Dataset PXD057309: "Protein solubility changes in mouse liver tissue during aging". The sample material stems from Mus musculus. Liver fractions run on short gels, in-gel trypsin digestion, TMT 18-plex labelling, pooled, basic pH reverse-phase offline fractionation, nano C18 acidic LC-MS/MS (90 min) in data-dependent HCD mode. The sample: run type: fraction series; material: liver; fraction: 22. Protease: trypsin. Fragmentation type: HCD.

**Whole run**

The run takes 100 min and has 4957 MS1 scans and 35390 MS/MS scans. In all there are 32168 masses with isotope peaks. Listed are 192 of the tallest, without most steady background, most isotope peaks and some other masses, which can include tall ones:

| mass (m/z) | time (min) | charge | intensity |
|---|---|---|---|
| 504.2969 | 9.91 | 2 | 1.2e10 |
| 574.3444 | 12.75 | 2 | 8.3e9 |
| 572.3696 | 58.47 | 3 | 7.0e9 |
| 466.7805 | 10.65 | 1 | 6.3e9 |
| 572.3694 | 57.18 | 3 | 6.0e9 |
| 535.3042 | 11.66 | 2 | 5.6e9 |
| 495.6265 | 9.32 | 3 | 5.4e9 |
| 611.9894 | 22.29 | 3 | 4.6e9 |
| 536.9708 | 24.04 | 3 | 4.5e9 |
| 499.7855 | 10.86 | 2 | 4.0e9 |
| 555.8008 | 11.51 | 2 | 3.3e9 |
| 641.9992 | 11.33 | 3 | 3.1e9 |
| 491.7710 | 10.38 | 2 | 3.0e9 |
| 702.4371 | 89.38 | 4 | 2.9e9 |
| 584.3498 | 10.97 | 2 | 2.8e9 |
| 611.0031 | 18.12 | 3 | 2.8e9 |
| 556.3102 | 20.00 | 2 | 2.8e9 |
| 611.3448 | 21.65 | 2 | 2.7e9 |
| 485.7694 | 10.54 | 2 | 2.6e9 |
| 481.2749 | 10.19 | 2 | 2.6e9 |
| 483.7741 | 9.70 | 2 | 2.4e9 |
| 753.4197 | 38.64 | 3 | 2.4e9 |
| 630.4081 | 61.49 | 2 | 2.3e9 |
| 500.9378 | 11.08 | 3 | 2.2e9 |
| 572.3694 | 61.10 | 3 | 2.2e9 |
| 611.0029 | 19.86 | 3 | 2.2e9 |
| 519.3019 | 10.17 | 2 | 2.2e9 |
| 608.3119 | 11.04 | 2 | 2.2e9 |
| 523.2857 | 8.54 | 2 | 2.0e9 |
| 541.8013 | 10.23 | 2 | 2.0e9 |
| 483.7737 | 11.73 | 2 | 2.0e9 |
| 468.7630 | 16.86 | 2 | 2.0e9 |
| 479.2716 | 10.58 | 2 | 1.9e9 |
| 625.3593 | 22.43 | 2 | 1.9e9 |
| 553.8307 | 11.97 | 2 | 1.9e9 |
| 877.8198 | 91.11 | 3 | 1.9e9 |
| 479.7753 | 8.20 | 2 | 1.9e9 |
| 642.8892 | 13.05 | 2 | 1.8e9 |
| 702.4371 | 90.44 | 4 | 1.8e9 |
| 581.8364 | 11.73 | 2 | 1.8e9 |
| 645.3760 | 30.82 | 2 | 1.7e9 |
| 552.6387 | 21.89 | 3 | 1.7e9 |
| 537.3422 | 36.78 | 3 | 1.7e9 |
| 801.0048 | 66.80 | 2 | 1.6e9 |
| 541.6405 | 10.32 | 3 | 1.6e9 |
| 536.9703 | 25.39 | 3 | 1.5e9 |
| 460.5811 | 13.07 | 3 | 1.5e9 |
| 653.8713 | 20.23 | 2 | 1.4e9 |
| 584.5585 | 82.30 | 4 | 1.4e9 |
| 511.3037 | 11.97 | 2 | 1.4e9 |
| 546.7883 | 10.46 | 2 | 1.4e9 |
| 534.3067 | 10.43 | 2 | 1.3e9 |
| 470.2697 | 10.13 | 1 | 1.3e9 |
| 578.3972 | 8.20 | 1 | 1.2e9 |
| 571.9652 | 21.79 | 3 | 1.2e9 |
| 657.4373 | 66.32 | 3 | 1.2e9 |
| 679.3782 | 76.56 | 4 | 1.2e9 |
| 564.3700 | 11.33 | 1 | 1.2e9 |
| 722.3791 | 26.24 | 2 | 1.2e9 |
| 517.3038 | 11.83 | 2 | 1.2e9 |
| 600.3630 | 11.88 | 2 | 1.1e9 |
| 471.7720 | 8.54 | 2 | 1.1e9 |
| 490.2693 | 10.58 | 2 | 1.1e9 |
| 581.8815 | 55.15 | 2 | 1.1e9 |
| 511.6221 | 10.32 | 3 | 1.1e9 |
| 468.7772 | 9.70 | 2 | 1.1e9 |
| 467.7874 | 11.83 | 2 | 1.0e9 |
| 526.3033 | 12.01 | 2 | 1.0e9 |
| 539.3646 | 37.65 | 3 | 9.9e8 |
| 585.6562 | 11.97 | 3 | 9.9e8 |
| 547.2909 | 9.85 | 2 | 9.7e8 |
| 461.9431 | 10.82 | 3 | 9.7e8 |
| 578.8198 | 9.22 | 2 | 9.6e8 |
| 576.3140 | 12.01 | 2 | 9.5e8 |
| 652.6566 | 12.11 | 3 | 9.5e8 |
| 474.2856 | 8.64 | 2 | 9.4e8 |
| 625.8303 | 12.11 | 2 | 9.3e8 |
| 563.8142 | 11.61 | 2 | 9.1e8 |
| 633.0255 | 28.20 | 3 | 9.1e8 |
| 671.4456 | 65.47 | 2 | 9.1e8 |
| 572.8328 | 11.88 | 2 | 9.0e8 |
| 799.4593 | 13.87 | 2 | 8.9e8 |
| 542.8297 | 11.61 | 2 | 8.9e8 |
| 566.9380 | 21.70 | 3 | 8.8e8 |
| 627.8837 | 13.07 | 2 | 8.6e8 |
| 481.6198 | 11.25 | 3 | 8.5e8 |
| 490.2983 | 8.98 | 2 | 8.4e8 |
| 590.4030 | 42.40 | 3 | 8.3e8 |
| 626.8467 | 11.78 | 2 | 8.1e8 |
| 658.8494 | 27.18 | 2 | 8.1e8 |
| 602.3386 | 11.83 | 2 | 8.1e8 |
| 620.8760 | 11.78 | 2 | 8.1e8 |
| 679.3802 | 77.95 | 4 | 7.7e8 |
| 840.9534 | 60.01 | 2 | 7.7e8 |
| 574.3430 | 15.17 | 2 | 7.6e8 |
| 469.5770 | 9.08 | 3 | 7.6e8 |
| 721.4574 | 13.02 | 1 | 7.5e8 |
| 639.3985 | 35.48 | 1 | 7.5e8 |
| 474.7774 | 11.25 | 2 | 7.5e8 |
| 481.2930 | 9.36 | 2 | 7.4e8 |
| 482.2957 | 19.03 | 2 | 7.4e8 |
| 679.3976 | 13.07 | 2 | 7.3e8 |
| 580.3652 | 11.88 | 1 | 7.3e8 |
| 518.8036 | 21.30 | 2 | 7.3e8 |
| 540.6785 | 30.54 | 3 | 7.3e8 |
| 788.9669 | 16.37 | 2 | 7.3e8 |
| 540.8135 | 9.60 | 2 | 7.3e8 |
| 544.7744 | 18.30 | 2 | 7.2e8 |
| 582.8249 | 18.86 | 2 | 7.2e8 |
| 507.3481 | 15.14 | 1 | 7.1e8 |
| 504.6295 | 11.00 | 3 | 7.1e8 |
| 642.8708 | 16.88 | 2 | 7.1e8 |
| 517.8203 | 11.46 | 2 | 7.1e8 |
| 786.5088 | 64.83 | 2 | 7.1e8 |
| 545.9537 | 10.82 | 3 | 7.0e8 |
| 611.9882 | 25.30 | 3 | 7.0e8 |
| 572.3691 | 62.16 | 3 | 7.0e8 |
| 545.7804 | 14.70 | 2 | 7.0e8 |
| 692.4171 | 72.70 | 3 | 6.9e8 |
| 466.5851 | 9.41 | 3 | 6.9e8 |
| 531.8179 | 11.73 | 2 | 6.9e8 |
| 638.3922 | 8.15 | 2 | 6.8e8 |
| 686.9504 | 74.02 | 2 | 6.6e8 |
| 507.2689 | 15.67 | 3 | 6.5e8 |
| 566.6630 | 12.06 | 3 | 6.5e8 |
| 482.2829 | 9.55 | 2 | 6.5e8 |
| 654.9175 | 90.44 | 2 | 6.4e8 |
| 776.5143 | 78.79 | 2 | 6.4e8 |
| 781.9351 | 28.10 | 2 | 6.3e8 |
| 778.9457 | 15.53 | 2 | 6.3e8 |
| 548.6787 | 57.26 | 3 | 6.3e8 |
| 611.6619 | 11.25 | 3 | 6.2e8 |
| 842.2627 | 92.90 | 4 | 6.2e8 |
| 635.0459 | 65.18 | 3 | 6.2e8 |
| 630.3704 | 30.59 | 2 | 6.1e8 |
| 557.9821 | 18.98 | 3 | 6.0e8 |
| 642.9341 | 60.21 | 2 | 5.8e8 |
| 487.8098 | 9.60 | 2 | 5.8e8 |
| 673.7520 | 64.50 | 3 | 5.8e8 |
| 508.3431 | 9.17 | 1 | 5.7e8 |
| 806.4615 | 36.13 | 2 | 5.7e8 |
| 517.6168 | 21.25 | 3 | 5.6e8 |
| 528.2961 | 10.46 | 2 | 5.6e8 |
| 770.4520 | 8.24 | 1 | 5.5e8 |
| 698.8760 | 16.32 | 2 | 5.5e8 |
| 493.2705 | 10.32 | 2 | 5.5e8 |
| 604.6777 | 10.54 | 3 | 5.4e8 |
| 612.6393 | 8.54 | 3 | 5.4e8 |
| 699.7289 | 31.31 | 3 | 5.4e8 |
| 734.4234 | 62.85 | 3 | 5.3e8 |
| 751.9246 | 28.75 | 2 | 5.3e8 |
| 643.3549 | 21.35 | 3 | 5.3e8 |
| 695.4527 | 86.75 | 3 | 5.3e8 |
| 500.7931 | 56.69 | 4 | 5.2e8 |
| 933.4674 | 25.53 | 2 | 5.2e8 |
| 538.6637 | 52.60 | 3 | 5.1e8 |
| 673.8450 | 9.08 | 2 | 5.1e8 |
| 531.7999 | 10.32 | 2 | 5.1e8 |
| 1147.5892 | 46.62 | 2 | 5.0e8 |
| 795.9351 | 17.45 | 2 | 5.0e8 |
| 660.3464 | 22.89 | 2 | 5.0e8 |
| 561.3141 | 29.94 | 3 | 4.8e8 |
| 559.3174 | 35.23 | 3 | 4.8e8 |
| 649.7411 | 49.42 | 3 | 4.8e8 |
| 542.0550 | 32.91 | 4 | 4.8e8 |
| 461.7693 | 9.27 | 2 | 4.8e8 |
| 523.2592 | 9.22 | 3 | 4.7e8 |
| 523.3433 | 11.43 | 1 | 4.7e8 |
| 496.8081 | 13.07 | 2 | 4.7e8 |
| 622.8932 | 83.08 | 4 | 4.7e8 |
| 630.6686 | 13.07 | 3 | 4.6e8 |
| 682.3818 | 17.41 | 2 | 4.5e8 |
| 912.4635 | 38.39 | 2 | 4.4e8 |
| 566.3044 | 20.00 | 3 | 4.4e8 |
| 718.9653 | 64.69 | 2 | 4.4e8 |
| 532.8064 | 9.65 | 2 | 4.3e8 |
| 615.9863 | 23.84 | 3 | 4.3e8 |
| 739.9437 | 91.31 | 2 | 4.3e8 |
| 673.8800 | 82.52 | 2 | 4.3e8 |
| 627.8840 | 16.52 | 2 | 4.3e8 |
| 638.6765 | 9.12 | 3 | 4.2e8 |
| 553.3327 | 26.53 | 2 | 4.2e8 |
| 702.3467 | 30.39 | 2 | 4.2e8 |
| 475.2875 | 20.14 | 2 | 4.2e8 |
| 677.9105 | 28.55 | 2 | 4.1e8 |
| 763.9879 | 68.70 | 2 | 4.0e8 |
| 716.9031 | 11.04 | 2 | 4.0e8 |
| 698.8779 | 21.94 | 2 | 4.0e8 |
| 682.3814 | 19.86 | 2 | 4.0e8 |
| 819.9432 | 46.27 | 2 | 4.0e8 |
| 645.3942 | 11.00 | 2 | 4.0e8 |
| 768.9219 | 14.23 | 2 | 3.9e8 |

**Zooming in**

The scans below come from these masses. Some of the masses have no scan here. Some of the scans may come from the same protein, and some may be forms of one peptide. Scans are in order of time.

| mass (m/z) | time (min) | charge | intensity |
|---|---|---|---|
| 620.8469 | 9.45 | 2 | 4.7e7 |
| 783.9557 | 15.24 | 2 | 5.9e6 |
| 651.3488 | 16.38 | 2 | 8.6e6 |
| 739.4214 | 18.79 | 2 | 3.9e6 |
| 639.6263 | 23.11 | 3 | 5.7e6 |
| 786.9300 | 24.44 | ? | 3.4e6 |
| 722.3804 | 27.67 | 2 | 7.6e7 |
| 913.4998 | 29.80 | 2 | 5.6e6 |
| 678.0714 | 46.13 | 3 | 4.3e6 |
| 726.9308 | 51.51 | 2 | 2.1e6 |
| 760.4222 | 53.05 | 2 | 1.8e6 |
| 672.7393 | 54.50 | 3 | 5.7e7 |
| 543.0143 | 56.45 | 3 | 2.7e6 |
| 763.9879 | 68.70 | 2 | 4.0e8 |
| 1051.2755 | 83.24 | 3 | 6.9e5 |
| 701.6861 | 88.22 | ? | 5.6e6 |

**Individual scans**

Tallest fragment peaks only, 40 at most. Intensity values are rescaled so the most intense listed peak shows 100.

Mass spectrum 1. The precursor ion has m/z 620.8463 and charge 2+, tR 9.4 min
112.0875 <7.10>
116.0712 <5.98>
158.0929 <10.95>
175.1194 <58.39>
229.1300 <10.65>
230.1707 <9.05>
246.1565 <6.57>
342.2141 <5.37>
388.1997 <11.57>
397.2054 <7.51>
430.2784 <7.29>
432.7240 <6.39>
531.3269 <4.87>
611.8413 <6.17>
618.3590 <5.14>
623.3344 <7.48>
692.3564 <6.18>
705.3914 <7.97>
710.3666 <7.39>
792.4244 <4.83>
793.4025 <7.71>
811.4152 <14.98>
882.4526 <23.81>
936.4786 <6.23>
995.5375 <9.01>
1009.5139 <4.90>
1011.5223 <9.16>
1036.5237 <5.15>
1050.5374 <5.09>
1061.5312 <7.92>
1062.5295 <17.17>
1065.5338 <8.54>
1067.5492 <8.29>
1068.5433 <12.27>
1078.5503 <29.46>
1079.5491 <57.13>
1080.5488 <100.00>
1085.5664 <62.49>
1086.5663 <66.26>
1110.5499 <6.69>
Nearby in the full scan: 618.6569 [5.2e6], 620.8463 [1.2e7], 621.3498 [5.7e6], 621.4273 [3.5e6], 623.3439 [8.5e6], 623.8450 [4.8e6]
Best candidate: [TMTpro]-GSSSSTALAR
Estimated probability: 99%
Peaks accounted for:
112.0875 <7.10> immonium R-NH3
116.0712 <5.98> ?
158.0929 <10.95> y1-NH3
175.1194 <58.39> y1
229.1300 <10.65> y2-NH3
230.1707 <9.05> ?
246.1565 <6.57> y2
342.2141 <5.37> y3-NH3
388.1997 <11.57> y8-NH3++
397.2054 <7.51> ?
430.2784 <7.29> y4
432.7240 <6.39> ?
531.3269 <4.87> y5
611.8413 <6.17> p-H2O++
618.3590 <5.14> y6
623.3344 <7.48> b4
692.3564 <6.18> b5-H2O
705.3914 <7.97> y7
710.3666 <7.39> b5
792.4244 <4.83> y8
793.4025 <7.71> b6-H2O
811.4152 <14.98> b6
882.4526 <23.81> b7
936.4786 <6.23> ?
995.5375 <9.01> b8
1009.5139 <4.90> ?
1011.5223 <9.16> ?
1036.5237 <5.15> ?
1050.5374 <5.09> ?
1061.5312 <7.92> ?
1062.5295 <17.17> ?
1065.5338 <8.54> ?
1067.5492 <8.29> ?
1068.5433 <12.27> ?
1078.5503 <29.46> ?
1079.5491 <57.13> ?
1080.5488 <100.00> ?
1085.5664 <62.49> ?
1086.5663 <66.26> ?
1110.5499 <6.69> ?

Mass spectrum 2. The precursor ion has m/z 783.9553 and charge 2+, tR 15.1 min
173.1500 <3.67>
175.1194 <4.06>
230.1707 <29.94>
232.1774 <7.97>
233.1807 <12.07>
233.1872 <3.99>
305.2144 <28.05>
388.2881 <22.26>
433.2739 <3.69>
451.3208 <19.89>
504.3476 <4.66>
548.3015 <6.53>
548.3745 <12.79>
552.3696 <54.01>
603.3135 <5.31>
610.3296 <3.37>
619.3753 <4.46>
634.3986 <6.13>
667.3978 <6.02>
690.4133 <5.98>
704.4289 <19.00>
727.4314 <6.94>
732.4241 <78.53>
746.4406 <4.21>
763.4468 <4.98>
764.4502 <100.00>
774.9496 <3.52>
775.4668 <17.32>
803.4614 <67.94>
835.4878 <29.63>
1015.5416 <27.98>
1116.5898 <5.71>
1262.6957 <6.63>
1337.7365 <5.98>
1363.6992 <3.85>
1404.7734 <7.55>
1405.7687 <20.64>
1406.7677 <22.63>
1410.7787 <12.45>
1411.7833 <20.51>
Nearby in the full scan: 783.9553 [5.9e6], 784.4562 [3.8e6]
Best candidate: [Acetyl]-AGEK[TMTpro]APDTK[TMTpro]
Estimated probability: 99%
Peaks accounted for:
173.1500 <3.67> ?
175.1194 <4.06> ?
230.1707 <29.94> ?
232.1774 <7.97> ?
233.1807 <12.07> ?
233.1872 <3.99> ?
305.2144 <28.05> whole tag
388.2881 <22.26> ?
433.2739 <3.69> ?
451.3208 <19.89> y1
504.3476 <4.66> internal K[TMTpro]A
548.3015 <6.53> ?
548.3745 <12.79> ?
552.3696 <54.01> y2
603.3135 <5.31> ?
610.3296 <3.37> ?
619.3753 <4.46> internal GEK[TMTpro]
634.3986 <6.13> y6++
667.3978 <6.02> y3
690.4133 <5.98> y7-NH3++
704.4289 <19.00> a4
727.4314 <6.94> y8++
732.4241 <78.53> b4
746.4406 <4.21> y4-H2O
763.4468 <4.98> ?
764.4502 <100.00> y4
774.9496 <3.52> p-H2O++
775.4668 <17.32> a5
803.4614 <67.94> b5
835.4878 <29.63> y5
1015.5416 <27.98> b7
1116.5898 <5.71> b8
1262.6957 <6.63> ?
1337.7365 <5.98> ?
1363.6992 <3.85> ?
1404.7734 <7.55> ?
1405.7687 <20.64> ?
1406.7677 <22.63> ?
1410.7787 <12.45> ?
1411.7833 <20.51> ?

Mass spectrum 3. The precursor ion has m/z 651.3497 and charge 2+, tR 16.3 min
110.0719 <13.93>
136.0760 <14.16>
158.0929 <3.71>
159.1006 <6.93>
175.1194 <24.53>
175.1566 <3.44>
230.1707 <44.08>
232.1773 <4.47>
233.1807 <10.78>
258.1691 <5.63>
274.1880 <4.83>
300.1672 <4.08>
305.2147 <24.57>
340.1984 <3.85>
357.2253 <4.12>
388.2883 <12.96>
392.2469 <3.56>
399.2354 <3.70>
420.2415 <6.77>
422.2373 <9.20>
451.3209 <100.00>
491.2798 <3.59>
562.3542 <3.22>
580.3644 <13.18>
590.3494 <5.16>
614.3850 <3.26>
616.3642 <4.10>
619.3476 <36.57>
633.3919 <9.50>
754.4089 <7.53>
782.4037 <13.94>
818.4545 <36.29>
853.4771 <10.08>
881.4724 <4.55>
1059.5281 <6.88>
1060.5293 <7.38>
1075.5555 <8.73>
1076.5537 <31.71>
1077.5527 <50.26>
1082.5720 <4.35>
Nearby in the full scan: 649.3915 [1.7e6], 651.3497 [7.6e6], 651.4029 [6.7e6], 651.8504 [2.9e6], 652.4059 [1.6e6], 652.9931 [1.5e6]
Best candidate: [TMTpro]-DAQYVM[Oxidation]VR
Estimated probability: 99%
Peaks accounted for:
110.0719 <13.93> ?
136.0760 <14.16> immonium Y
158.0929 <3.71> y1-NH3
159.1006 <6.93> ?
175.1194 <24.53> y1
175.1566 <3.44> ?
230.1707 <44.08> ?
232.1773 <4.47> ?
233.1807 <10.78> ?
258.1691 <5.63> ?
274.1880 <4.83> y2
300.1672 <4.08> ?
305.2147 <24.57> whole tag
340.1984 <3.85> ?
357.2253 <4.12> y3-CH4SO
388.2883 <12.96> ?
392.2469 <3.56> a1
399.2354 <3.70> ?
420.2415 <6.77> b1
422.2373 <9.20> ?
451.3209 <100.00> ?
491.2798 <3.59> b2
562.3542 <3.22> ?
580.3644 <13.18> ?
590.3494 <5.16> ?
614.3850 <3.26> ?
616.3642 <4.10> ?
619.3476 <36.57> p-CH4SO++
633.3919 <9.50> ?
754.4089 <7.53> a4
782.4037 <13.94> b4
818.4545 <36.29> y7-CH4SO
853.4771 <10.08> a5
881.4724 <4.55> b5
1059.5281 <6.88> ?
1060.5293 <7.38> ?
1075.5555 <8.73> ?
1076.5537 <31.71> ?
1077.5527 <50.26> ?
1082.5720 <4.35> ?

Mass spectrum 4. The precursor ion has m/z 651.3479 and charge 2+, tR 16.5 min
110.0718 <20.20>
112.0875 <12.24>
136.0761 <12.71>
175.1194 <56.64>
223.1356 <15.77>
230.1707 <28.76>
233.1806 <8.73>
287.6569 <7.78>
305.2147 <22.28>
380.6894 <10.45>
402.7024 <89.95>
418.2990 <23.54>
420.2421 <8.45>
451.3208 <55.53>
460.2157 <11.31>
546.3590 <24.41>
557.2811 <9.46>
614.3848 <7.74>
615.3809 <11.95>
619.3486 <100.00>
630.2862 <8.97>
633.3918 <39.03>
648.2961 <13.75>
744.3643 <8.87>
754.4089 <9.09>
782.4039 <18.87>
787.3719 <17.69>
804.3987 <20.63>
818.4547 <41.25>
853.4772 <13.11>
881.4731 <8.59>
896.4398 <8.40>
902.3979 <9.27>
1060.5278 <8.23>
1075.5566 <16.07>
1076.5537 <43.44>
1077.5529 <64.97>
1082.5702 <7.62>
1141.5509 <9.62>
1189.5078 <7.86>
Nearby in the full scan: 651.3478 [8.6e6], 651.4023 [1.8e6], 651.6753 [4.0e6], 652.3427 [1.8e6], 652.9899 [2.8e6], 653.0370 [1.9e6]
The same precursor as scan 3 and at about the same time. Recurring here: scan 3's b1, b4, b5 and y1.
Best candidate: [TMTpro]-DAQYVM[Oxidation]VR
Estimated probability: 98%
Peaks accounted for:
110.0718 <20.20> ?
112.0875 <12.24> immonium R-NH3
136.0761 <12.71> immonium Y
175.1194 <56.64> y1
223.1356 <15.77> ?
230.1707 <28.76> ?
233.1806 <8.73> ?
287.6569 <7.78> ?
305.2147 <22.28> whole tag
380.6894 <10.45> ?
402.7024 <89.95> ?
418.2990 <23.54> ?
420.2421 <8.45> b1
451.3208 <55.53> ?
460.2157 <11.31> ?
546.3590 <24.41> ?
557.2811 <9.46> ?
614.3848 <7.74> ?
615.3809 <11.95> ?
619.3486 <100.00> b3
630.2862 <8.97> ?
633.3918 <39.03> ?
648.2961 <13.75> ?
744.3643 <8.87> ?
754.4089 <9.09> a4
782.4039 <18.87> b4
787.3719 <17.69> ?
804.3987 <20.63> ?
818.4547 <41.25> y7-CH4SO
853.4772 <13.11> a5
881.4731 <8.59> b5
896.4398 <8.40> ?
902.3979 <9.27> ?
1060.5278 <8.23> ?
1075.5566 <16.07> ?
1076.5537 <43.44> ?
1077.5529 <64.97> ?
1082.5702 <7.62> ?
1141.5509 <9.62> ?
1189.5078 <7.86> ?

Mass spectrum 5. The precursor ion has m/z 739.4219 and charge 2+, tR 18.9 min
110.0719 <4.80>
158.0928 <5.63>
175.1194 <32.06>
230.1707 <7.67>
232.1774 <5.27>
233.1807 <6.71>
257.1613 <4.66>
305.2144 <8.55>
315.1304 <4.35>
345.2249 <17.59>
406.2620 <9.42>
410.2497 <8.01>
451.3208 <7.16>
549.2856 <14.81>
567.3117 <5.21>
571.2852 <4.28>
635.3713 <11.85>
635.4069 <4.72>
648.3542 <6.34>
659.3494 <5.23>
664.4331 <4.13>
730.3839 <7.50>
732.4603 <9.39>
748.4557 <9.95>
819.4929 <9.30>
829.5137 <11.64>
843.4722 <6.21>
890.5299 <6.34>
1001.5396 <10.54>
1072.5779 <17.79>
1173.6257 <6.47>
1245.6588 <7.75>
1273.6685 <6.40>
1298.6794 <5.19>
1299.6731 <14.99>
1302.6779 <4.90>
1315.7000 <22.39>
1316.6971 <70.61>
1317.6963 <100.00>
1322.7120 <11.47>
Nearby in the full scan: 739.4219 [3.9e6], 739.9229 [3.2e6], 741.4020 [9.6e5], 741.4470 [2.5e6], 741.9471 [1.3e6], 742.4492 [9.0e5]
Best candidate: [TMTpro]-TAGTIAANEAVR
Estimated probability: 99%
Peaks accounted for:
110.0719 <4.80> ?
158.0928 <5.63> y1-NH3
175.1194 <32.06> y1
230.1707 <7.67> ?
232.1774 <5.27> ?
233.1807 <6.71> ?
257.1613 <4.66> y2-NH3
305.2144 <8.55> whole tag
315.1304 <4.35> internal ANE
345.2249 <17.59> y3
406.2620 <9.42> b1
410.2497 <8.01> ?
451.3208 <7.16> ?
549.2856 <14.81> ?
567.3117 <5.21> ?
571.2852 <4.28> y5-NH3
635.3713 <11.85> b4
635.4069 <4.72> ?
648.3542 <6.34> ?
659.3494 <5.23> y6
664.4331 <4.13> ?
730.3839 <7.50> y7
732.4603 <9.39> ?
748.4557 <9.95> b5
819.4929 <9.30> b6
829.5137 <11.64> ?
843.4722 <6.21> y8
890.5299 <6.34> b7
1001.5396 <10.54> y10
1072.5779 <17.79> y11
1173.6257 <6.47> ?
1245.6588 <7.75> ?
1273.6685 <6.40> ?
1298.6794 <5.19> ?
1299.6731 <14.99> ?
1302.6779 <4.90> ?
1315.7000 <22.39> ?
1316.6971 <70.61> ?
1317.6963 <100.00> ?
1322.7120 <11.47> ?

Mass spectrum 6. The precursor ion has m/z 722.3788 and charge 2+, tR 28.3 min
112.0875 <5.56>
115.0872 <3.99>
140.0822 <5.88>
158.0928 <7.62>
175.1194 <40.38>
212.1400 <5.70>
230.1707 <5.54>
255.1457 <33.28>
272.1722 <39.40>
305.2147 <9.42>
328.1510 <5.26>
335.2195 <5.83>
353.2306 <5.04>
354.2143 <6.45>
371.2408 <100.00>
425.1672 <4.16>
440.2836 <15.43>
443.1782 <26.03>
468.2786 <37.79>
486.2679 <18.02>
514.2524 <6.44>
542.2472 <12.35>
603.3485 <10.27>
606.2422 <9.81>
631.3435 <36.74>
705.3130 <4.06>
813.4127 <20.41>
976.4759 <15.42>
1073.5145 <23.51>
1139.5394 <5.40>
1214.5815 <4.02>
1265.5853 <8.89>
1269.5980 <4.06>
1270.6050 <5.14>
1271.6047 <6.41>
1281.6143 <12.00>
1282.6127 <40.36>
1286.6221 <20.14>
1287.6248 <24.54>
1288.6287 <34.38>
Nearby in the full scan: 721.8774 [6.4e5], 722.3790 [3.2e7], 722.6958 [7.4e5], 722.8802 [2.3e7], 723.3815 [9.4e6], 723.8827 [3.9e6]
Best candidate: [TMTpro]-YYPTEDVPR
Estimated probability: 99%
Peaks accounted for:
112.0875 <5.56> immonium R-NH3
115.0872 <3.99> ?
140.0822 <5.88> ?
158.0928 <7.62> y1-NH3
175.1194 <40.38> y1
212.1400 <5.70> ?
230.1707 <5.54> ?
255.1457 <33.28> y2-NH3
272.1722 <39.40> y2
305.2147 <9.42> whole tag
328.1510 <5.26> internal PTE
335.2195 <5.83> ?
353.2306 <5.04> y3-H2O
354.2143 <6.45> y3-NH3
371.2408 <100.00> y3
425.1672 <4.16> ?
440.2836 <15.43> a1
443.1782 <26.03> internal PTED
468.2786 <37.79> b1
486.2679 <18.02> y4
514.2524 <6.44> ?
542.2472 <12.35> internal PTEDV
603.3485 <10.27> a2
606.2422 <9.81> ?
631.3435 <36.74> b2
705.3130 <4.06> ?
813.4127 <20.41> y7
976.4759 <15.42> y8
1073.5145 <23.51> b6
1139.5394 <5.40> ?
1214.5815 <4.02> ?
1265.5853 <8.89> ?
1269.5980 <4.06> ?
1270.6050 <5.14> ?
1271.6047 <6.41> ?
1281.6143 <12.00> ?
1282.6127 <40.36> ?
1286.6221 <20.14> ?
1287.6248 <24.54> ?
1288.6287 <34.38> ?

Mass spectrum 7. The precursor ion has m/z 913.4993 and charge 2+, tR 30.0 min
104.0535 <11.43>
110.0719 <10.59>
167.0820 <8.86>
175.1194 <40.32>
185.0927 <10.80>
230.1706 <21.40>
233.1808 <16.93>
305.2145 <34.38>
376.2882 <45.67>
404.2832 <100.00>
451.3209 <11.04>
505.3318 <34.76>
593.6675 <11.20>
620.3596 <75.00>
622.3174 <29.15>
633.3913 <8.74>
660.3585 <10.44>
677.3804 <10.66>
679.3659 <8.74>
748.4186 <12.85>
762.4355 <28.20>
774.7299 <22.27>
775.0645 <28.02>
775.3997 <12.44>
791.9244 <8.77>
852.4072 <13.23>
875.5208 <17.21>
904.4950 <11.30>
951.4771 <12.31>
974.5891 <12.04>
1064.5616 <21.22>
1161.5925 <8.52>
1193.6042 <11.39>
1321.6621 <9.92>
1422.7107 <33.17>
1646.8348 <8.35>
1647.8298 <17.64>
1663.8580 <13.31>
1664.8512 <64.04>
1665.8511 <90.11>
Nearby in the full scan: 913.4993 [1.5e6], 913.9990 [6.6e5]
Best candidate: [TMTpro]-VTQEIVTESSVSSR
Estimated probability: 99%
Peaks accounted for:
104.0535 <11.43> ?
110.0719 <10.59> ?
167.0820 <8.86> ?
175.1194 <40.32> y1
185.0927 <10.80> ?
230.1706 <21.40> ?
233.1808 <16.93> ?
305.2145 <34.38> whole tag
376.2882 <45.67> a1
404.2832 <100.00> b1
451.3209 <11.04> ?
505.3318 <34.76> b2
593.6675 <11.20> ?
620.3596 <75.00> ?
622.3174 <29.15> y6
633.3913 <8.74> b3
660.3585 <10.44> ?
677.3804 <10.66> ?
679.3659 <8.74> ?
748.4186 <12.85> ?
762.4355 <28.20> b4
774.7299 <22.27> ?
775.0645 <28.02> ?
775.3997 <12.44> ?
791.9244 <8.77> ?
852.4072 <13.23> y8
875.5208 <17.21> b5
904.4950 <11.30> p-H2O++
951.4771 <12.31> y9
974.5891 <12.04> b6
1064.5616 <21.22> y10
1161.5925 <8.52> ?
1193.6042 <11.39> y11
1321.6621 <9.92> y12
1422.7107 <33.17> y13
1646.8348 <8.35> ?
1647.8298 <17.64> ?
1663.8580 <13.31> ?
1664.8512 <64.04> ?
1665.8511 <90.11> ?

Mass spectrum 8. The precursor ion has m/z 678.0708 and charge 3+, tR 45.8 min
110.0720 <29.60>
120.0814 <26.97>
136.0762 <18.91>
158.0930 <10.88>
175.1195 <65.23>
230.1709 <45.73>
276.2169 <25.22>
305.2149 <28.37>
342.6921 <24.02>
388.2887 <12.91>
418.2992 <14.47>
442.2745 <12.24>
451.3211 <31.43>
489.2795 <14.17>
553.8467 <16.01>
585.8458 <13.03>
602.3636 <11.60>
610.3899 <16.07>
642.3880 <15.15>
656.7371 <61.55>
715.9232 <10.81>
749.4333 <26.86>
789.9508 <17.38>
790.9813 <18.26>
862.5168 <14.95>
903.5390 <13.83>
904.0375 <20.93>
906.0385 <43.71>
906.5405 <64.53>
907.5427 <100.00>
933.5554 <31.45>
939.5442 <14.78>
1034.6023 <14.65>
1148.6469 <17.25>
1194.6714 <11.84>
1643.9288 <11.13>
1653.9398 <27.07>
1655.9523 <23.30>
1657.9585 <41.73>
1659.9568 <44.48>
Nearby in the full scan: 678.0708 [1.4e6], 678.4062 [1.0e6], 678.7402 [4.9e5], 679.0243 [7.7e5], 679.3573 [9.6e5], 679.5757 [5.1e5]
Best candidate: [TMTpro]-M[Oxidation]K[TMTpro]NTAIFINISR
Estimated probability: 99%
Peaks accounted for:
110.0720 <29.60> ?
120.0814 <26.97> immonium F
136.0762 <18.91> ?
158.0930 <10.88> y1-NH3
175.1195 <65.23> y1
230.1709 <45.73> ?
276.2169 <25.22> ?
305.2149 <28.37> whole tag
342.6921 <24.02> ?
388.2887 <12.91> ?
418.2992 <14.47> ?
442.2745 <12.24> ?
451.3211 <31.43> ?
489.2795 <14.17> y4
553.8467 <16.01> ?
585.8458 <13.03> b5++
602.3636 <11.60> y5
610.3899 <16.07> ?
642.3880 <15.15> b6++
656.7371 <61.55> p-CH4SO+++
715.9232 <10.81> b7++
749.4333 <26.86> y6
789.9508 <17.38> ?
790.9813 <18.26> y11++
862.5168 <14.95> y7
903.5390 <13.83> ?
904.0375 <20.93> ?
906.0385 <43.71> ?
906.5405 <64.53> ?
907.5427 <100.00> ?
933.5554 <31.45> y8
939.5442 <14.78> ?
1034.6023 <14.65> y9
1148.6469 <17.25> y10
1194.6714 <11.84> ?
1643.9288 <11.13> ?
1653.9398 <27.07> ?
1655.9523 <23.30> ?
1657.9585 <41.73> b9
1659.9568 <44.48> ?

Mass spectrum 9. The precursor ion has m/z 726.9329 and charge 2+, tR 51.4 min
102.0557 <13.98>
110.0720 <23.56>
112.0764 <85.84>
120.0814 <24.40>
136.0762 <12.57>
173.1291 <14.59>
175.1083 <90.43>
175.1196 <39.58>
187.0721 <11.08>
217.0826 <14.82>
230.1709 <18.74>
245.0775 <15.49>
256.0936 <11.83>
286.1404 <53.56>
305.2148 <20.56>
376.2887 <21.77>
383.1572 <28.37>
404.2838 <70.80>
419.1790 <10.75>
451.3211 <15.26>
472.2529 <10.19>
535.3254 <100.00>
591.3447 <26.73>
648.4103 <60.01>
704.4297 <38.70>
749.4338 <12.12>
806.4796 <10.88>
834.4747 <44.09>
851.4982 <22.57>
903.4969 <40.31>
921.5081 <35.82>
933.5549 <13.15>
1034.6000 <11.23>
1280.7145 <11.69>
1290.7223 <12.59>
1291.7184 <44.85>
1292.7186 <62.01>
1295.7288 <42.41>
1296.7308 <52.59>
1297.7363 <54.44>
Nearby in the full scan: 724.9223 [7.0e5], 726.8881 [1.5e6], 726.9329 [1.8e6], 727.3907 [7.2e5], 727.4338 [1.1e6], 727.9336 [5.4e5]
Against scan 8, the neutral mass is about 579.34 Da lighter. Recurring here: scan 8's y1, y6, y8 and y9.
Best candidate: [TMTpro]-NTAIFINISR
Estimated probability: 99%
Peaks accounted for:
102.0557 <13.98> ?
110.0720 <23.56> ?
112.0764 <85.84> ?
120.0814 <24.40> immonium F
136.0762 <12.57> ?
173.1291 <14.59> ?
175.1083 <90.43> ?
175.1196 <39.58> y1
187.0721 <11.08> ?
217.0826 <14.82> ?
230.1709 <18.74> ?
245.0775 <15.49> ?
256.0936 <11.83> ?
286.1404 <53.56> ?
305.2148 <20.56> whole tag
376.2887 <21.77> ?
383.1572 <28.37> ?
404.2838 <70.80> ?
419.1790 <10.75> ?
451.3211 <15.26> ?
472.2529 <10.19> y4-NH3
535.3254 <100.00> ?
591.3447 <26.73> b3
648.4103 <60.01> ?
704.4297 <38.70> b4
749.4338 <12.12> y6
806.4796 <10.88> ?
834.4747 <44.09> b5-NH3
851.4982 <22.57> b5
903.4969 <40.31> ?
921.5081 <35.82> ?
933.5549 <13.15> y8
1034.6000 <11.23> y9
1280.7145 <11.69> ?
1290.7223 <12.59> ?
1291.7184 <44.85> ?
1292.7186 <62.01> ?
1295.7288 <42.41> ?
1296.7308 <52.59> ?
1297.7363 <54.44> ?

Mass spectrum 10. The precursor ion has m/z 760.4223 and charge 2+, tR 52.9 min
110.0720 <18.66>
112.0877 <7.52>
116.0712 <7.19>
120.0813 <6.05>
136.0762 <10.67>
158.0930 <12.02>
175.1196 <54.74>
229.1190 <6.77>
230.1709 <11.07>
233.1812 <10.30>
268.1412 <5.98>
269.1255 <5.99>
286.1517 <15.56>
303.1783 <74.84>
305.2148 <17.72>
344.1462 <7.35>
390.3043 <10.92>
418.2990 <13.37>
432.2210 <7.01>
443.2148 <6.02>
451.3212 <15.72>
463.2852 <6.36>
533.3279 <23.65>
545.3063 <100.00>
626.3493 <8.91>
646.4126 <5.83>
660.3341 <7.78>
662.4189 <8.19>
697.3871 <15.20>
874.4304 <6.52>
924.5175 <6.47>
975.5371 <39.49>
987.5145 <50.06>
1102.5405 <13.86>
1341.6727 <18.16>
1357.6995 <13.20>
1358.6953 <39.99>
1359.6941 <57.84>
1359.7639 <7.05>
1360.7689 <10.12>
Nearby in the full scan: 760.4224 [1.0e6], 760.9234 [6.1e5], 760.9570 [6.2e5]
Best candidate: [TMTpro]-IDLDVDIEQR
Estimated probability: 99%
Peaks accounted for:
110.0720 <18.66> ?
112.0877 <7.52> immonium R-NH3
116.0712 <7.19> ?
120.0813 <6.05> ?
136.0762 <10.67> ?
158.0930 <12.02> y1-NH3
175.1196 <54.74> y1
229.1190 <6.77> internal DL
230.1709 <11.07> ?
233.1812 <10.30> ?
268.1412 <5.98> ?
269.1255 <5.99> ?
286.1517 <15.56> y2-NH3
303.1783 <74.84> y2
305.2148 <17.72> whole tag
344.1462 <7.35> internal DLD
390.3043 <10.92> a1
418.2990 <13.37> b1
432.2210 <7.01> y3
443.2148 <6.02> internal DLDV
451.3212 <15.72> ?
463.2852 <6.36> ?
533.3279 <23.65> b2
545.3063 <100.00> y4
626.3493 <8.91> ?
646.4126 <5.83> b3
660.3341 <7.78> y5
662.4189 <8.19> ?
697.3871 <15.20> ?
874.4304 <6.52> y7
924.5175 <6.47> ?
975.5371 <39.49> b6
987.5145 <50.06> y8
1102.5405 <13.86> y9
1341.6727 <18.16> ?
1357.6995 <13.20> ?
1358.6953 <39.99> ?
1359.6941 <57.84> ?
1359.7639 <7.05> ?
1360.7689 <10.12> ?

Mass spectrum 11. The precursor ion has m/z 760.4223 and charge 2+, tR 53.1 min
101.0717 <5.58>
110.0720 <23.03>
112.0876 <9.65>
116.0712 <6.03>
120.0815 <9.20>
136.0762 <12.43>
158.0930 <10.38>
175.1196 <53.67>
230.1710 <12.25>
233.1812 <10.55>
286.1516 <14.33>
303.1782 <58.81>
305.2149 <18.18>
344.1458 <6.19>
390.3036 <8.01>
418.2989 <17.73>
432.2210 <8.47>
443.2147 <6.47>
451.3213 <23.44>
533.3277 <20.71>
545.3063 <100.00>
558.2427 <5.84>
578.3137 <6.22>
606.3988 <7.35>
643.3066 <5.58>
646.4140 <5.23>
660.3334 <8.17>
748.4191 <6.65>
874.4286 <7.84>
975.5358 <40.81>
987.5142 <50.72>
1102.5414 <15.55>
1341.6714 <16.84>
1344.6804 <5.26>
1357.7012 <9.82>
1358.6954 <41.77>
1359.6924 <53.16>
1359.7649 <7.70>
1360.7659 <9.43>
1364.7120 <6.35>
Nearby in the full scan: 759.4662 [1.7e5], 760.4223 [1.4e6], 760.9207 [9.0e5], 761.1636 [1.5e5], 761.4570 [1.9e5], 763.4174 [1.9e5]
The same precursor as scan 10 and at about the same time. Shared peaks include scan 10's y1, y2, y3, y4, y5, y7, y8 and y9.
Best candidate: [TMTpro]-IDLDVDIEQR
Estimated probability: 99%
Peaks accounted for:
101.0717 <5.58> immonium Q
110.0720 <23.03> ?
112.0876 <9.65> immonium R-NH3
116.0712 <6.03> ?
120.0815 <9.20> ?
136.0762 <12.43> ?
158.0930 <10.38> y1-NH3
175.1196 <53.67> y1
230.1710 <12.25> ?
233.1812 <10.55> ?
286.1516 <14.33> y2-NH3
303.1782 <58.81> y2
305.2149 <18.18> whole tag
344.1458 <6.19> internal DLD
390.3036 <8.01> a1
418.2989 <17.73> b1
432.2210 <8.47> y3
443.2147 <6.47> internal DLDV
451.3213 <23.44> ?
533.3277 <20.71> b2
545.3063 <100.00> y4
558.2427 <5.84> ?
578.3137 <6.22> ?
606.3988 <7.35> ?
643.3066 <5.58> y5-NH3
646.4140 <5.23> b3
660.3334 <8.17> y5
748.4191 <6.65> ?
874.4286 <7.84> y7
975.5358 <40.81> b6
987.5142 <50.72> y8
1102.5414 <15.55> y9
1341.6714 <16.84> ?
1344.6804 <5.26> ?
1357.7012 <9.82> ?
1358.6954 <41.77> ?
1359.6924 <53.16> ?
1359.7649 <7.70> ?
1360.7659 <9.43> ?
1364.7120 <6.35> ?

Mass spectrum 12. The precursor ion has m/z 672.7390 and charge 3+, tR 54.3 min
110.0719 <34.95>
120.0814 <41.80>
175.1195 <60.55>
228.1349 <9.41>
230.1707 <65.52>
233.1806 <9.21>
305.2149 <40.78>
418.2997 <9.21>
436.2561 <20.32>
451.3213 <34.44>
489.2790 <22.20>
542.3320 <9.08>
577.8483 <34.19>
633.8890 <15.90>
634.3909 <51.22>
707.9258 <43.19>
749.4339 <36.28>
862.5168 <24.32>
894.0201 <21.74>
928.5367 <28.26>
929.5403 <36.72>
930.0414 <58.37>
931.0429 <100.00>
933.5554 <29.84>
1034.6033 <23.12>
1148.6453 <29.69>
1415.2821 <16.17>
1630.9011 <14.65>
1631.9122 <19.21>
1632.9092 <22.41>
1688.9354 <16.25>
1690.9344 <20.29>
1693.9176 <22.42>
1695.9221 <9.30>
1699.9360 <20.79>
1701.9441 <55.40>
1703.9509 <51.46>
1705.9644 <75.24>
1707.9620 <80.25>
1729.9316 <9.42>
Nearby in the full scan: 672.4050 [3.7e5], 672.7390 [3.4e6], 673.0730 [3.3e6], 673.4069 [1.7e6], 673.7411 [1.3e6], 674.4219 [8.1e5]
Relative to scan 8, the neutral mass is about 16.00 Da lighter. The peaks in common include that scan's y1, y4, y6, y7, y8, y9 and y10. Moved by the same mass, divided by the ion's charge: that scan's b5++ to 577.8483, b6++ to 634.3909, b7++ to 707.9258.
Best candidate: [TMTpro]-MK[TMTpro]NTAIFINISR
Estimated probability: 99%
Peaks accounted for:
110.0719 <34.95> ?
120.0814 <41.80> immonium F
175.1195 <60.55> y1
228.1349 <9.41> ?
230.1707 <65.52> ?
233.1806 <9.21> ?
305.2149 <40.78> whole tag
418.2997 <9.21> ?
436.2561 <20.32> b1
451.3213 <34.44> ?
489.2790 <22.20> y4
542.3320 <9.08> b4++
577.8483 <34.19> b5++
633.8890 <15.90> ?
634.3909 <51.22> b6++
707.9258 <43.19> b7++
749.4339 <36.28> y6
862.5168 <24.32> y7
894.0201 <21.74> ?
928.5367 <28.26> ?
929.5403 <36.72> ?
930.0414 <58.37> ?
931.0429 <100.00> ?
933.5554 <29.84> y8
1034.6033 <23.12> y9
1148.6453 <29.69> y10
1415.2821 <16.17> ?
1630.9011 <14.65> ?
1631.9122 <19.21> ?
1632.9092 <22.41> ?
1688.9354 <16.25> ?
1690.9344 <20.29> ?
1693.9176 <22.42> ?
1695.9221 <9.30> ?
1699.9360 <20.79> ?
1701.9441 <55.40> ?
1703.9509 <51.46> ?
1705.9644 <75.24> ?
1707.9620 <80.25> ?
1729.9316 <9.42> ?

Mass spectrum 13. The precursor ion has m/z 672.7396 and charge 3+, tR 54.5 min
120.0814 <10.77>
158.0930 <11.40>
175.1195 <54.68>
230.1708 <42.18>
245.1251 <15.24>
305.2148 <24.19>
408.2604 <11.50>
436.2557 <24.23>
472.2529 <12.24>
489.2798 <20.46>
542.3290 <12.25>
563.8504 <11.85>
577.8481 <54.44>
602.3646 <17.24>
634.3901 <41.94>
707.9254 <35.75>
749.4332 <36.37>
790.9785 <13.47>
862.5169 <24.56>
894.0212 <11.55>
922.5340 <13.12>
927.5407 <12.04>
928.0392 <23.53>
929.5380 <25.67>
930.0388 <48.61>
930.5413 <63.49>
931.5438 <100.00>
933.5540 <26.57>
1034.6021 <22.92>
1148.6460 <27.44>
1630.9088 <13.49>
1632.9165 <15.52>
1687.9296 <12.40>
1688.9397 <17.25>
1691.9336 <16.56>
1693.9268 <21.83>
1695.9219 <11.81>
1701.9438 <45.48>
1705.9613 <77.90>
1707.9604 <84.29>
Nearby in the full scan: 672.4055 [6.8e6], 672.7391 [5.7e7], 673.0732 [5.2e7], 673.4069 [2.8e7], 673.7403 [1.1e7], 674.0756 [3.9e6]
Same precursor as scan 12 and at about the same time. Recurring here: scan 12's b7++, y1, y4, y6, y7, y8, y9 and y10.
Best candidate: [TMTpro]-MK[TMTpro]NTAIFINISR
Estimated probability: 99%
Peaks accounted for:
120.0814 <10.77> immonium F
158.0930 <11.40> y1-NH3
175.1195 <54.68> y1
230.1708 <42.18> ?
245.1251 <15.24> y2-NH3
305.2148 <24.19> whole tag
408.2604 <11.50> a1
436.2557 <24.23> b1
472.2529 <12.24> y4-NH3
489.2798 <20.46> y4
542.3290 <12.25> b4++
563.8504 <11.85> ?
577.8481 <54.44> b5++
602.3646 <17.24> y5
634.3901 <41.94> b6++
707.9254 <35.75> b7++
749.4332 <36.37> y6
790.9785 <13.47> y11++
862.5169 <24.56> y7
894.0212 <11.55> ?
922.5340 <13.12> ?
927.5407 <12.04> ?
928.0392 <23.53> ?
929.5380 <25.67> ?
930.0388 <48.61> ?
930.5413 <63.49> ?
931.5438 <100.00> ?
933.5540 <26.57> y8
1034.6021 <22.92> y9
1148.6460 <27.44> y10
1630.9088 <13.49> ?
1632.9165 <15.52> ?
1687.9296 <12.40> ?
1688.9397 <17.25> ?
1691.9336 <16.56> ?
1693.9268 <21.83> ?
1695.9219 <11.81> ?
1701.9438 <45.48> ?
1705.9613 <77.90> ?
1707.9604 <84.29> ?

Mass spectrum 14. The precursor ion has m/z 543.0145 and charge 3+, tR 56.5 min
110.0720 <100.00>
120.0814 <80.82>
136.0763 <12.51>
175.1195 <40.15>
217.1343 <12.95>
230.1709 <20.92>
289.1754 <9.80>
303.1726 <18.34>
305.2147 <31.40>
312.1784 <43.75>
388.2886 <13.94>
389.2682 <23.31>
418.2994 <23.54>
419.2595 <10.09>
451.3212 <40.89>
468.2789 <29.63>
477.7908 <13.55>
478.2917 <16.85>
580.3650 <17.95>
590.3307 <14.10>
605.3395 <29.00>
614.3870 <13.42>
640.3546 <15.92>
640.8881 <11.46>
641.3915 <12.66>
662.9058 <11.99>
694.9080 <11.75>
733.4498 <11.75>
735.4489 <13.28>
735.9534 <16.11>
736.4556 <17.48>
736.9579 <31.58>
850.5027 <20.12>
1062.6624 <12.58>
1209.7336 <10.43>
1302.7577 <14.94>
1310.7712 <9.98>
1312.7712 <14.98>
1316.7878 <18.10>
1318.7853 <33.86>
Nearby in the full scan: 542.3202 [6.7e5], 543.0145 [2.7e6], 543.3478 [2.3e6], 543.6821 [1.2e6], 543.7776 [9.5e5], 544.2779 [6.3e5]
Best candidate: [TMTpro]-LFGLDIK[TMTpro]GR
Estimated probability: 98%
Peaks accounted for:
110.0720 <100.00> ?
120.0814 <80.82> immonium F
136.0763 <12.51> ?
175.1195 <40.15> y1
217.1343 <12.95> ?
230.1709 <20.92> ?
289.1754 <9.80> ?
303.1726 <18.34> ?
305.2147 <31.40> whole tag
312.1784 <43.75> ?
388.2886 <13.94> ?
389.2682 <23.31> y4++
418.2994 <23.54> b1
419.2595 <10.09> ?
451.3212 <40.89> ?
468.2789 <29.63> ?
477.7908 <13.55> ?
478.2917 <16.85> ?
580.3650 <17.95> ?
590.3307 <14.10> ?
605.3395 <29.00> ?
614.3870 <13.42> ?
640.3546 <15.92> ?
640.8881 <11.46> ?
641.3915 <12.66> ?
662.9058 <11.99> ?
694.9080 <11.75> ?
733.4498 <11.75> ?
735.4489 <13.28> ?
735.9534 <16.11> ?
736.4556 <17.48> ?
736.9579 <31.58> ?
850.5027 <20.12> b5
1062.6624 <12.58> y7
1209.7336 <10.43> y8
1302.7577 <14.94> ?
1310.7712 <9.98> ?
1312.7712 <14.98> ?
1316.7878 <18.10> ?
1318.7853 <33.86> ?

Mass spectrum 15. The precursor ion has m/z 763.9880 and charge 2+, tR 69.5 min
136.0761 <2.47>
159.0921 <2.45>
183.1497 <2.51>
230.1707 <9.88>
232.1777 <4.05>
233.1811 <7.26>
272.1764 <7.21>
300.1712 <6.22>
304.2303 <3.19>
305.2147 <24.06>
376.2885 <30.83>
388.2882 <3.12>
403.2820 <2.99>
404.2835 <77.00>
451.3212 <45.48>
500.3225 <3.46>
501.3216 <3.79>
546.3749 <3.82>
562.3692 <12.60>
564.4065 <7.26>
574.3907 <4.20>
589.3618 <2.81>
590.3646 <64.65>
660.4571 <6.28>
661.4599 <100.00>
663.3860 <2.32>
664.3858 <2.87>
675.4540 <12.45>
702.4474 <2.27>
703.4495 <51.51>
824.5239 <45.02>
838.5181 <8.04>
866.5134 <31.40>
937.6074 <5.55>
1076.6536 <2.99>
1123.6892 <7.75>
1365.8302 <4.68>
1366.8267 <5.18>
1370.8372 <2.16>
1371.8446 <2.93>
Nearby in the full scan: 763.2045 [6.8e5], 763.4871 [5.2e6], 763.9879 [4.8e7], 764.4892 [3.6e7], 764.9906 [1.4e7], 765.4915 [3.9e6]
Best candidate: [TMTpro]-VWIYPIK[TMTpro]
Estimated probability: 99%
Peaks accounted for:
136.0761 <2.47> immonium Y
159.0921 <2.45> immonium W
183.1497 <2.51> ?
230.1707 <9.88> ?
232.1777 <4.05> ?
233.1811 <7.26> ?
272.1764 <7.21> internal WI-CO
300.1712 <6.22> internal WI
304.2303 <3.19> ?
305.2147 <24.06> whole tag
376.2885 <30.83> a1
388.2882 <3.12> ?
403.2820 <2.99> ?
404.2835 <77.00> b1
451.3212 <45.48> y1
500.3225 <3.46> ?
501.3216 <3.79> ?
546.3749 <3.82> ?
562.3692 <12.60> a2
564.4065 <7.26> y2
574.3907 <4.20> ?
589.3618 <2.81> ?
590.3646 <64.65> b2
660.4571 <6.28> ?
661.4599 <100.00> y3
663.3860 <2.32> ?
664.3858 <2.87> ?
675.4540 <12.45> a3
702.4474 <2.27> ?
703.4495 <51.51> b3
824.5239 <45.02> y4
838.5181 <8.04> a4
866.5134 <31.40> b4
937.6074 <5.55> y5
1076.6536 <2.99> b6
1123.6892 <7.75> y6
1365.8302 <4.68> ?
1366.8267 <5.18> ?
1370.8372 <2.16> ?
1371.8446 <2.93> ?

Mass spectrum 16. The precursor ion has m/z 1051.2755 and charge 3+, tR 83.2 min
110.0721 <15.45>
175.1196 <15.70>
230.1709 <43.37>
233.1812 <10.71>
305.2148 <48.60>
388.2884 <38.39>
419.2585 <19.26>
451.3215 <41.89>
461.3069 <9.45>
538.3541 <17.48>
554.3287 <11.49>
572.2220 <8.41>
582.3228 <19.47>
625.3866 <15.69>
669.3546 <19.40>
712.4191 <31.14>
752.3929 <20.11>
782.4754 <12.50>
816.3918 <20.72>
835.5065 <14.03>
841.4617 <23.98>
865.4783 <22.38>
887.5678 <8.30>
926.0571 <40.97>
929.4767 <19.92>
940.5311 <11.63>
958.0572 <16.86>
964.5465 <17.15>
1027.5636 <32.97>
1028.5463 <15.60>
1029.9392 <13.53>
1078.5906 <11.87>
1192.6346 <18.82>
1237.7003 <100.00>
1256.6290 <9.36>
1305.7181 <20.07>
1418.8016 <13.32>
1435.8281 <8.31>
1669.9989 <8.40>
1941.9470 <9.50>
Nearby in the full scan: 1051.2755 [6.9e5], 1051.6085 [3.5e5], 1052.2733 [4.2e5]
Best candidate: [TMTpro]-NYSM[Oxidation]IVNNLLK[TMTpro]PISVESSSK[TMTpro]
Estimated probability: 99%
Peaks accounted for:
110.0721 <15.45> ?
175.1196 <15.70> ?
230.1709 <43.37> ?
233.1812 <10.71> ?
305.2148 <48.60> whole tag
388.2884 <38.39> ?
419.2585 <19.26> b1
451.3215 <41.89> y1
461.3069 <9.45> ?
538.3541 <17.48> y2
554.3287 <11.49> a2
572.2220 <8.41> ?
582.3228 <19.47> b2
625.3866 <15.69> y3
669.3546 <19.40> b3
712.4191 <31.14> y4
752.3929 <20.11> b4-CH4SO
782.4754 <12.50> ?
816.3918 <20.72> b4
835.5065 <14.03> y10++
841.4617 <23.98> y5
865.4783 <22.38> b5-CH4SO
887.5678 <8.30> ?
926.0571 <40.97> ?
929.4767 <19.92> b5
940.5311 <11.63> y6
958.0572 <16.86> b11++
964.5465 <17.15> b6-CH4SO
1027.5636 <32.97> y7
1028.5463 <15.60> b6
1029.9392 <13.53> p-CH4SO+++
1078.5906 <11.87> b7-CH4SO
1192.6346 <18.82> b8-CH4SO
1237.7003 <100.00> y9
1256.6290 <9.36> b8
1305.7181 <20.07> b9-CH4SO
1418.8016 <13.32> b10-CH4SO
1435.8281 <8.31> ?
1669.9989 <8.40> y10
1941.9470 <9.50> ?

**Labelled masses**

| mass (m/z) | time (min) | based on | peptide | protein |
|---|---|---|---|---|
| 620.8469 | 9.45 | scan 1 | [TMTpro]-GSSSSTALAR | Mtarc2 |
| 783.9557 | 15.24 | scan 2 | [Acetyl]-AGEK[TMTpro]APDTK[TMTpro] | Rpl6 |
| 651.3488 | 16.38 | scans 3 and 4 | [TMTpro]-DAQYVM[Oxidation]VR | Dsg2 |
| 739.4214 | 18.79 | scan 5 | [TMTpro]-TAGTIAANEAVR | Dsg2 |
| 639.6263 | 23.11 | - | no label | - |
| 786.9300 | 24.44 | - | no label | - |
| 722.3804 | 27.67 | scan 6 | [TMTpro]-YYPTEDVPR | Rpl6 |
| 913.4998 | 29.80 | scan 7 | [TMTpro]-VTQEIVTESSVSSR | Dsg2 |
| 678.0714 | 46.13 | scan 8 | [TMTpro]-M[Oxidation]K[TMTpro]NTAIFINISR | Grhpr |
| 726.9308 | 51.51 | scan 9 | [TMTpro]-NTAIFINISR | Grhpr |
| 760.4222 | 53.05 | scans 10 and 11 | [TMTpro]-IDLDVDIEQR | Dsg2 |
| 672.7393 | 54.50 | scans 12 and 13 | [TMTpro]-MK[TMTpro]NTAIFINISR | Grhpr |
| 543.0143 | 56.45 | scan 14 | [TMTpro]-LFGLDIK[TMTpro]GR | Mtarc2 |
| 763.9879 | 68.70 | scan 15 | [TMTpro]-VWIYPIK[TMTpro] | Mtarc2 |
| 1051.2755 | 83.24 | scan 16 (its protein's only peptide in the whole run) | [TMTpro]-NYSM[Oxidation]IVNNLLK[TMTpro]PISVESSSK[TMTpro] | Cacybp (rests on one peptide) |
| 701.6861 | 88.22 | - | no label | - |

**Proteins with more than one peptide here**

- Scans 1, 14 and 15: 3 peptides of Mitochondrial amidoxime reducing component 2 (Mtarc2, Q922Q1). These scans cover residues 2-11, 60-66 and 150-158 of its 338 residues.
- Scans 2 and 6: 2 peptides of Large ribosomal subunit protein eL6 (Rpl6, P47911). These scans cover residues 2-10 and 123-131 of its 296 residues.
- Scans 3, 4, 5, 7, 10 and 11: 4 peptides of Desmoglein-2 (Dsg2, O55111). These scans cover residues 741-752, 849-858, 906-919 and 1013-1020 of its 1122 residues.
- Scans 8, 9, 12 and 13: 2 peptides of Glyoxylate reductase/hydroxypyruvate reductase (Grhpr, Q91Z53). These scans cover residues 234-245 of its 328 residues.